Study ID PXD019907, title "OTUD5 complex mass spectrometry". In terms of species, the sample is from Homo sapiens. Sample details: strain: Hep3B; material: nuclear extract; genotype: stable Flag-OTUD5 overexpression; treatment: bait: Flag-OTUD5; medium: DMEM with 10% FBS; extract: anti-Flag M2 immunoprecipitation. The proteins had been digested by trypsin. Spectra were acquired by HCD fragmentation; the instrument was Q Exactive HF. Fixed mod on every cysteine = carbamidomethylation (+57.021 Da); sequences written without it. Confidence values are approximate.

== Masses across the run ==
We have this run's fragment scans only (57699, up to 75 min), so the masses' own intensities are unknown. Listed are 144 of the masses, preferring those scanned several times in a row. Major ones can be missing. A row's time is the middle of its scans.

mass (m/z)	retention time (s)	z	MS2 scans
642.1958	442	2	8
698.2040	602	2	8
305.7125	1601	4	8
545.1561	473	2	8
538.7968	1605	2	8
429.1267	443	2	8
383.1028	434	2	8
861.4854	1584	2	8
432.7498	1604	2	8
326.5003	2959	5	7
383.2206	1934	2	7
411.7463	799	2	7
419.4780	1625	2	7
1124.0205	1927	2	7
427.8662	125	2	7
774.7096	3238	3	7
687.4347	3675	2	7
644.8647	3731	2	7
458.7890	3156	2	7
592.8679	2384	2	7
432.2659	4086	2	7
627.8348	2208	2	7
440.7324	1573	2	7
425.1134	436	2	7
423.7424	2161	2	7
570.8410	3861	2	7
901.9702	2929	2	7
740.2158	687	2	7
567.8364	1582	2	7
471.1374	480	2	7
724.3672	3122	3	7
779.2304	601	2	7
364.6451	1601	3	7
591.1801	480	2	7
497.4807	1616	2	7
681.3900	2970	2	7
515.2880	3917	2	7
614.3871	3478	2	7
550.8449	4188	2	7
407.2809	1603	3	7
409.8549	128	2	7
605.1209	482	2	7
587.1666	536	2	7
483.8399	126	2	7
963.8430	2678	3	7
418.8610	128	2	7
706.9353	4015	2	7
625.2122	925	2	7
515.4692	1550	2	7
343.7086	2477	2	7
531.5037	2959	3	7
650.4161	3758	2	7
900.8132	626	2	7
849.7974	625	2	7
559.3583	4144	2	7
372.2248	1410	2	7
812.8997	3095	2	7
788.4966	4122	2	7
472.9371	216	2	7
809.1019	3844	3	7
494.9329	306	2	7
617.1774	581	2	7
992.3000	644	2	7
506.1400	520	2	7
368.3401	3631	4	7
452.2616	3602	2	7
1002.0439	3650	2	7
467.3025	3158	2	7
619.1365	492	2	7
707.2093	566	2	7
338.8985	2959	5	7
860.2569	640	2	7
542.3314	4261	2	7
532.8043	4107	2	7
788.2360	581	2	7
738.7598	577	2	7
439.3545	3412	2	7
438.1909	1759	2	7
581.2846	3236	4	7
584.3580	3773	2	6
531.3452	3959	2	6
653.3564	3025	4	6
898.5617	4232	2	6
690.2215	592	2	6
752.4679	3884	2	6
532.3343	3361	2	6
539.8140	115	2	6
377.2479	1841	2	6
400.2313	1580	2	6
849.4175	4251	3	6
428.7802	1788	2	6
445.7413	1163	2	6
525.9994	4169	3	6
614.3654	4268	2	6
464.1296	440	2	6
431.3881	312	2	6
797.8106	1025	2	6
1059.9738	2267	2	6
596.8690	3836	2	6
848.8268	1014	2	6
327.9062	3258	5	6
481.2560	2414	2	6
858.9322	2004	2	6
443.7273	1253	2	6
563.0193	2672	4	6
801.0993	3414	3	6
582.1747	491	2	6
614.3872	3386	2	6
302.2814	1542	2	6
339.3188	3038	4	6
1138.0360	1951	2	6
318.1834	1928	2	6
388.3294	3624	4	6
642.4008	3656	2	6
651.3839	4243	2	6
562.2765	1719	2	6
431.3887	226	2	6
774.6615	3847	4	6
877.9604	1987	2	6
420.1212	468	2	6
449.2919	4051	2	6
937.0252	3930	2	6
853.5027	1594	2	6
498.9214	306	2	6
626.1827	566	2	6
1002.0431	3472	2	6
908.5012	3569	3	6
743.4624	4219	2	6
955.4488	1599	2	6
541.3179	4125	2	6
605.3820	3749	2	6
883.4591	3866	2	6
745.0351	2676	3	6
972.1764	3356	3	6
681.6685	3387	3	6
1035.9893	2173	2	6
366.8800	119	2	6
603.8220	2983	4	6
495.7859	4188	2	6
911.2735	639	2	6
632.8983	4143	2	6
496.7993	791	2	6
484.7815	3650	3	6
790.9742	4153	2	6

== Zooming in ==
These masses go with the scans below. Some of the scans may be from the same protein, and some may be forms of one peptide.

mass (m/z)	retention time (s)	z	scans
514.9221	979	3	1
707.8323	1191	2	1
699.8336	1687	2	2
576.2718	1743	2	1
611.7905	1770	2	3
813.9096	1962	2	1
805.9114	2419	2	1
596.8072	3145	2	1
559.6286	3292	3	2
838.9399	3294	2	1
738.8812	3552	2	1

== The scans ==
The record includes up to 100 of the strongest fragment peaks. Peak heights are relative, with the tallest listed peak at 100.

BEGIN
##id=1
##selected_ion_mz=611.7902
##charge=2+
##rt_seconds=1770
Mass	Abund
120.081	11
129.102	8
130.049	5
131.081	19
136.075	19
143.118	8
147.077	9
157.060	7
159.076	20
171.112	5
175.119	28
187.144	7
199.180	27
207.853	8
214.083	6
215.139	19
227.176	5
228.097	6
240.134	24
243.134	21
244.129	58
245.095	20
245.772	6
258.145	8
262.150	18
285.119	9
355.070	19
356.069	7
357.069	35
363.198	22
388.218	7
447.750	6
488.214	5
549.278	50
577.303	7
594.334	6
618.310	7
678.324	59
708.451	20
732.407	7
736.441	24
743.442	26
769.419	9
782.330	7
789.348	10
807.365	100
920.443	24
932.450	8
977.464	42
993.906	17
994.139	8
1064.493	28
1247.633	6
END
Best match: ASSGLEEWTSR, 99%
Ion assignments: 131.08 (a2); 143.12 (internal-GL-28); 159.08 (b2); 171.11 (internal-GL); 175.12 (y1); 215.14 (internal-LE-28); 228.10 (b3-18); 240.13 (internal-SGL-18); 243.13 (internal-LE); 258.15 (internal-SGL); 262.15 (y2); 285.12 (b4-18); 363.20 (y3); 549.28 (y4); 678.32 (y5); 789.35 (y6-18); 807.37 (y6); 920.44 (y7); 977.46 (y8); 1064.49 (y9)

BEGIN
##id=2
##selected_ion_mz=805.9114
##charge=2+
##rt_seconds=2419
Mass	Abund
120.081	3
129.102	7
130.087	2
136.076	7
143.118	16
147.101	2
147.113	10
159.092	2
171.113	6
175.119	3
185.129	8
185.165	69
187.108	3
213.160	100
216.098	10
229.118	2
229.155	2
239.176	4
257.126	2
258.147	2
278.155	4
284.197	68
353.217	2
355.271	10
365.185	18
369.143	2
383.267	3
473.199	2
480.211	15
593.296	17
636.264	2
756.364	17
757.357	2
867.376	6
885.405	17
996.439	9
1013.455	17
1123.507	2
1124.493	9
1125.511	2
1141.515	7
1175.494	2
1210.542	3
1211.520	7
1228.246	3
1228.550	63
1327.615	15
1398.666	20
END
Best match: VLAVSQQEYLDSMK, 99%
Ion assignments: 129.10 (y1-18); 130.09 (y1-17); 136.08 (imm Y); 143.12 (internal-AV-28); 147.11 (y1); 171.11 (internal-AV); 185.13 (internal-LA); 185.17 (a2); 187.11 (internal-VS); 213.16 (b2); 216.10 (internal-SQ); 229.12 (internal-LD); 257.13 (internal-QQ); 258.15 (internal-AVS); 278.16 (y2); 284.20 (b3); 355.27 (a4); 365.19 (y3); 383.27 (b4); 473.20 (internal-SQQE); 480.21 (y4); 593.30 (y5); 756.36 (y6); 867.38 (y7-18); 885.41 (y7); 996.44 (y8-17); 1013.46 (y8); 1123.51 (y9-18); 1124.49 (y9-17); 1141.52 (y9); 1210.54 (y10-18); 1211.52 (y10-17); 1228.55 (y10); 1327.62 (y11); 1398.67 (y12)

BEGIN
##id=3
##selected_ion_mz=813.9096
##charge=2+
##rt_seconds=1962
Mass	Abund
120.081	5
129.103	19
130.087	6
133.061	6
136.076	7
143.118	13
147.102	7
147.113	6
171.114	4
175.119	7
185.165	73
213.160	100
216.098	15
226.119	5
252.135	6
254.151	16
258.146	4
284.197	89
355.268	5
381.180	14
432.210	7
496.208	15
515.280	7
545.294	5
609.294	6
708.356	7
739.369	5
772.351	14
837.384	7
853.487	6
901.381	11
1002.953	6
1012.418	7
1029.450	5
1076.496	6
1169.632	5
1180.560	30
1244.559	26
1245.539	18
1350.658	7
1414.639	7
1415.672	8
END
Against scan 2, the neutral mass is about 16.00 Da heavier. The peaks in common include scan 2's b2, b3 and y1. Shifted by that mass: scan 2's y3 to 381.18, y4 to 496.21, y5 to 609.29, y6 to 772.35, y7 to 901.38.
Best match: VLAVSQQEYLDSM[Oxidation]K, 99%
Ion assignments: 129.10 (y1-18); 130.09 (y1-17); 136.08 (imm Y); 143.12 (internal-AV-28); 147.11 (y1); 171.11 (internal-AV); 185.17 (a2); 213.16 (b2); 216.10 (internal-SQ); 258.15 (internal-AVS); 284.20 (b3); 381.18 (y3); 432.21 (y4-64); 496.21 (y4); 545.29 (y5-64); 609.29 (y5); 708.36 (y6-64); 772.35 (y6); 901.38 (y7); 1012.42 (y8-17); 1029.45 (y8); 1244.56 (y10); 1350.66 (y12-64); 1414.64 (y12)

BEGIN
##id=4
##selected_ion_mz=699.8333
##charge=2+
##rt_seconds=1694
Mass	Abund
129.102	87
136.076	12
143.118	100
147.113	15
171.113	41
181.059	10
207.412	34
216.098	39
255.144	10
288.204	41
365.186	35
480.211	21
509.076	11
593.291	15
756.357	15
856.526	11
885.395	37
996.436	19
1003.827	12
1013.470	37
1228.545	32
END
Compared with scan 2, the neutral mass is about 212.16 Da lighter. The peaks in common include scan 2's y1, y3, y4, y5, y6, y7, y8 and y10. Shifted by that mass: scan 2's b4 to 171.11 (b2 here).
Best match: AVSQQEYLDSMK, 99%
Ion assignments: 129.10 (y1-18); 136.08 (imm Y); 143.12 (a2); 147.11 (y1); 171.11 (b2); 216.10 (internal-SQ); 365.19 (y3); 480.21 (y4); 593.29 (y5); 756.36 (y6); 885.40 (y7); 996.44 (y8-17); 1013.47 (y8); 1228.55 (y10)

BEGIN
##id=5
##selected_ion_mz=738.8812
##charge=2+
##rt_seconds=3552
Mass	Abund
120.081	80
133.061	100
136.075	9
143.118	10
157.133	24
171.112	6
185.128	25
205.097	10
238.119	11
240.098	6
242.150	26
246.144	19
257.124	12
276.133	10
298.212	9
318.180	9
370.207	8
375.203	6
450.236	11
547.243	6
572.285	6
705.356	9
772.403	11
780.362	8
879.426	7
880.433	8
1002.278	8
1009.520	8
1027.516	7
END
Best match: ALIQQMSPSAFGLN, 90%
Ion assignments: 120.08 (imm F); 133.06 (y1); 143.12 (internal-GL-28); 157.13 (a2); 171.11 (internal-GL); 185.13 (b2); 205.10 (internal-FG); 242.15 (internal-IQ); 246.14 (y2); 257.12 (internal-QQ); 276.13 (internal-AFG); 298.21 (b3); 318.18 (internal-FGL); 370.21 (internal-IQQ); 450.24 (y4); 705.36 (y7); 772.40 (b7); 1009.52 (b10-18); 1027.52 (b10)

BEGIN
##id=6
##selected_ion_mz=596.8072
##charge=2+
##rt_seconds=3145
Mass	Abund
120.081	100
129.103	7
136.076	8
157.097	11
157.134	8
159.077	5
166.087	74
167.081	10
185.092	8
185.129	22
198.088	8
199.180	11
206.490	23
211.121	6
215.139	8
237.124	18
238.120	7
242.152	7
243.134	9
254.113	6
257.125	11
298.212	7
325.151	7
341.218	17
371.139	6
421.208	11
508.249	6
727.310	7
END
Compared with scan 5, this peptide measures about 284.15 Da lighter. Shared peaks include that scan's b2 and b3. Shifted by that mass: that scan's y4 to 166.09 (y1 here), y7 to 421.21 (y4 here).
Best match: ALIQQMSPSAF, 99%
Ion assignments: 120.08 (imm F); 157.10 (internal-SP-28); 157.13 (a2); 159.08 (internal-SA); 166.09 (y1); 167.08 (internal-SP-18); 185.09 (internal-SP); 185.13 (b2); 237.12 (y2); 242.15 (internal-IQ); 257.13 (internal-QQ); 298.21 (b3); 421.21 (y4)

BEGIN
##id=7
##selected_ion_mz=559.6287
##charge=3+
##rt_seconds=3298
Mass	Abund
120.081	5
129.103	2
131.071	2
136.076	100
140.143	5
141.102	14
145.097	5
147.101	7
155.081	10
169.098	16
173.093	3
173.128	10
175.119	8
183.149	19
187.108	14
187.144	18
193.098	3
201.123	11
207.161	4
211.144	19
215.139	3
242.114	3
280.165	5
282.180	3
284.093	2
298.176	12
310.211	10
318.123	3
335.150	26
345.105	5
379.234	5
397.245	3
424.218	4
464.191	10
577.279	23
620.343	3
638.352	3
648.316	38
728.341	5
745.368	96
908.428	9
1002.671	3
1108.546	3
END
Best match: ATSPLVSLYPALECR, 99%
Ion assignments: 136.08 (imm Y); 141.10 (internal-PA-28); 145.10 (a2); 155.08 (b2-18); 169.10 (internal-PA); 173.09 (b2); 173.13 (internal-SL-28); 175.12 (y1); 183.15 (internal-PL-28); 187.11 (internal-VS); 201.12 (internal-SL); 211.14 (internal-PL); 242.11 (b3-18); 280.17 (internal-SPL-18); 282.18 (internal-PAL); 298.18 (internal-SPL); 310.21 (internal-PLV); 318.12 (y2-17); 335.15 (y2); 397.25 (internal-SPLV); 464.19 (y3); 577.28 (y4); 638.35 (b7-18); 648.32 (y5); 728.34 (y6-17); 745.37 (y6); 908.43 (y7); 1108.55 (y9)

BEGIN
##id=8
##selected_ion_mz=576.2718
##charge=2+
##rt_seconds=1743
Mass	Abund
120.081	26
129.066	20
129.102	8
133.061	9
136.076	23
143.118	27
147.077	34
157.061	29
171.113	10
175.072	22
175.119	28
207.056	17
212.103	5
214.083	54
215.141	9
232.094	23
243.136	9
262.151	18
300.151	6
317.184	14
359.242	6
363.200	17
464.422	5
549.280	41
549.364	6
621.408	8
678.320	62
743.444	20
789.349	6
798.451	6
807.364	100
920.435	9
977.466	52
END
Compared with scan 1, this peptide measures about 71.04 Da lighter. The peaks in common include scan 1's y1, y2, y3, y4, y5, y6 and y8.
Best match: SSGLEEWTSR, 99%
Ion assignments: 143.12 (internal-GL-28); 147.08 (a2); 157.06 (b2-18); 171.11 (internal-GL); 175.07 (b2); 175.12 (y1); 214.08 (b3-18); 215.14 (internal-LE-28); 232.09 (b3); 243.14 (internal-LE); 262.15 (y2); 363.20 (y3); 549.28 (y4); 678.32 (y5); 789.35 (b7); 807.36 (y6); 977.47 (y8)

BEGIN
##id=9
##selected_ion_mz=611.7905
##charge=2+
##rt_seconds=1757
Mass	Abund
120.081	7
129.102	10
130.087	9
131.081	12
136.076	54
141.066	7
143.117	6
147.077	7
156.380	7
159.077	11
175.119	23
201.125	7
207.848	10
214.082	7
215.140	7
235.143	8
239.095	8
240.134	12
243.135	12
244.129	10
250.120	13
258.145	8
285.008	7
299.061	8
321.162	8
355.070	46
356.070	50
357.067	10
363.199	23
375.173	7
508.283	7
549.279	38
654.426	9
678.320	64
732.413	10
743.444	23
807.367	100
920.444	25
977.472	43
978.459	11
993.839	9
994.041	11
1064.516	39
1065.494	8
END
Same precursor as scan 1 and at about the same time. Shared peaks include scan 1's y1, y3, y4, y5, y6, y7, y8 and y9.
Best match: ASSGLEEWTSR, 99%
Ion assignments: 131.08 (a2); 141.07 (b2-18); 159.08 (b2); 175.12 (y1); 215.14 (internal-LE-28); 240.13 (internal-SGL-18); 243.14 (internal-LE); 258.15 (internal-SGL); 363.20 (y3); 549.28 (y4); 678.32 (y5); 807.37 (y6); 920.44 (y7); 977.47 (y8); 1064.52 (y9)

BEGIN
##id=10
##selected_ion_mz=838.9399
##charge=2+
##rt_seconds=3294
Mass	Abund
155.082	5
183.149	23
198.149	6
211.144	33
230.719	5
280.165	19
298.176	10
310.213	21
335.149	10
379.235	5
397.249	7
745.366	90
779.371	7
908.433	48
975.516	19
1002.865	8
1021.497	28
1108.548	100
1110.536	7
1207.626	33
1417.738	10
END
The same neutral mass as scan 7, in a different charge state and at about the same time. Shared peaks include scan 7's y2, y6, y7 and y9.
Best match: ATSPLVSLYPALECR, 99%
Ion assignments: 155.08 (b2-18); 183.15 (internal-PL-28); 211.14 (internal-PL); 280.17 (internal-SPL-18); 298.18 (internal-SPL); 310.21 (internal-PLV); 335.15 (y2); 745.37 (y6); 908.43 (y7); 1021.50 (y8); 1108.55 (y9); 1207.63 (y10); 1417.74 (y12)

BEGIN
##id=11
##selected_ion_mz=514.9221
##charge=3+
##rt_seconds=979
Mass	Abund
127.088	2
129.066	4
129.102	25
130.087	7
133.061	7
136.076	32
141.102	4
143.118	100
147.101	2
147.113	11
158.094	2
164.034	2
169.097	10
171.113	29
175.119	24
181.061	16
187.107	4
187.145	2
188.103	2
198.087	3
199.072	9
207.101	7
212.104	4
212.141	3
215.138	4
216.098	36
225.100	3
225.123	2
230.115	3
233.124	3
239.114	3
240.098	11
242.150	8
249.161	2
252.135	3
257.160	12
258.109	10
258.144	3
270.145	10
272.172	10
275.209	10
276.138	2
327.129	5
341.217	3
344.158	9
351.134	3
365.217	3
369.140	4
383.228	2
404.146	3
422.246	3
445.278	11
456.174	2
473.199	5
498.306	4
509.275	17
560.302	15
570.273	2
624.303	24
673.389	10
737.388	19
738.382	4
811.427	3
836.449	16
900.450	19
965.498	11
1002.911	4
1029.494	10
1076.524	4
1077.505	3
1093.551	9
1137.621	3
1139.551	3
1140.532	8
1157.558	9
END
Against scan 4, this peptide measures about 144.09 Da heavier. The peaks in common include scan 4's b2 and y1. Shifted by that mass: that scan's y3 to 509.28 (y4 here), y4 to 624.30 (y5 here), y5 to 737.39 (y6 here), y6 to 900.45 (y7 here), y7 to 1029.49 (y8 here).
Best match: AVSQQEYLDSM[Oxidation]KK, 99%
Ion assignments: 129.10 (y1-18); 130.09 (y1-17); 136.08 (imm Y); 143.12 (a2); 147.11 (y1); 169.10 (internal-VS-18); 171.11 (b2); 187.11 (internal-VS); 188.10 (internal-SQ-28); 198.09 (internal-SQ-18); 216.10 (internal-SQ); 230.12 (internal-QE-28); 240.10 (internal-QE-18); 258.11 (internal-QE); 258.14 (b3); 275.21 (y2); 276.14 (internal-M[Oxidation]K); 344.16 (internal-SQQ); 422.25 (y3); 445.28 (y4-64); 473.20 (internal-SQQE); 509.28 (y4); 560.30 (y5-64); 570.27 (y9-18(2+)); 624.30 (y5); 673.39 (y6-64); 737.39 (y6); 836.45 (y7-64); 900.45 (y7); 965.50 (y8-64); 1029.49 (y8); 1093.55 (y9-64); 1139.55 (y9-18); 1140.53 (y9-17); 1157.56 (y9)

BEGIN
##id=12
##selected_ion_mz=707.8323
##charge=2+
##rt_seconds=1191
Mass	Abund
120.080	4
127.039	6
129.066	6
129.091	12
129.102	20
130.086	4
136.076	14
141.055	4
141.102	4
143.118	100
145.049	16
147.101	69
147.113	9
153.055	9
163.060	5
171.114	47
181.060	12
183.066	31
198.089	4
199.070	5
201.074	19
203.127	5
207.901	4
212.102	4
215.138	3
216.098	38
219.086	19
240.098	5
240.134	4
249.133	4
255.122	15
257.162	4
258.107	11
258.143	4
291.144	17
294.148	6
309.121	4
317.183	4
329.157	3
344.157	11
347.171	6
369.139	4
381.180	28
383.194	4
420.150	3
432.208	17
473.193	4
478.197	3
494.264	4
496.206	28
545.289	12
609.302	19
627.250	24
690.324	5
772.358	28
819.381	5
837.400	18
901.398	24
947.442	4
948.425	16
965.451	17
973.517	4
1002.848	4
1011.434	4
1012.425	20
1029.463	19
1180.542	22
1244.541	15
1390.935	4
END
Relative to scan 4, the neutral mass is about 16.00 Da heavier. The peaks in common include that scan's b2 and y1. Moved by the same mass: scan 4's y3 to 381.18, y4 to 496.21, y5 to 609.30, y6 to 772.36, y7 to 901.40.
Best match: AVSQQEYLDSM[Oxidation]K, 99%
Ion assignments: 129.10 (y1-18); 130.09 (y1-17); 136.08 (imm Y); 143.12 (a2); 147.11 (y1); 171.11 (b2); 198.09 (internal-SQ-18); 216.10 (internal-SQ); 240.10 (internal-QE-18); 240.13 (b3-18); 258.11 (internal-QE); 258.14 (b3); 294.15 (y2); 317.18 (y3-64); 344.16 (internal-SQQ); 381.18 (y3); 432.21 (y4-64); 478.20 (y4-18); 496.21 (y4); 545.29 (y5-64); 609.30 (y5); 772.36 (y6); 837.40 (y7-64); 901.40 (y7); 965.45 (y8-64); 1011.43 (y8-18); 1012.43 (y8-17); 1029.46 (y8); 1180.54 (y10-64); 1244.54 (y10)

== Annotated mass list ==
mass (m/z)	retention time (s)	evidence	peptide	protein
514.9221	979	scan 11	AVSQQEYLDSM[Oxidation]KK	OTUD5
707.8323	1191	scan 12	AVSQQEYLDSM[Oxidation]K	OTUD5
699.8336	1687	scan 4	AVSQQEYLDSMK	OTUD5
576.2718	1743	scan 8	SSGLEEWTSR	OTUD5
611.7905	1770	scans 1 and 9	ASSGLEEWTSR	OTUD5
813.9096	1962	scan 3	VLAVSQQEYLDSM[Oxidation]K	OTUD5
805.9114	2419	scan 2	VLAVSQQEYLDSMK	OTUD5
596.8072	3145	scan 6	ALIQQMSPSAF	OTUD5
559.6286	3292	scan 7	ATSPLVSLYPALECR	OTUD5
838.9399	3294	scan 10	ATSPLVSLYPALECR	OTUD5
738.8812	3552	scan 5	ALIQQMSPSAFGLN	OTUD5

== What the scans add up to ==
- Scans 1, 2, 3, 4, 5, 6, 7, 8, 9, 10, 11 and 12: 8 peptides of OTU domain-containing protein 5 (OTUD5, Q96G74). These scans cover residues 441-451, 506-534 and 545-559 of its 571 residues.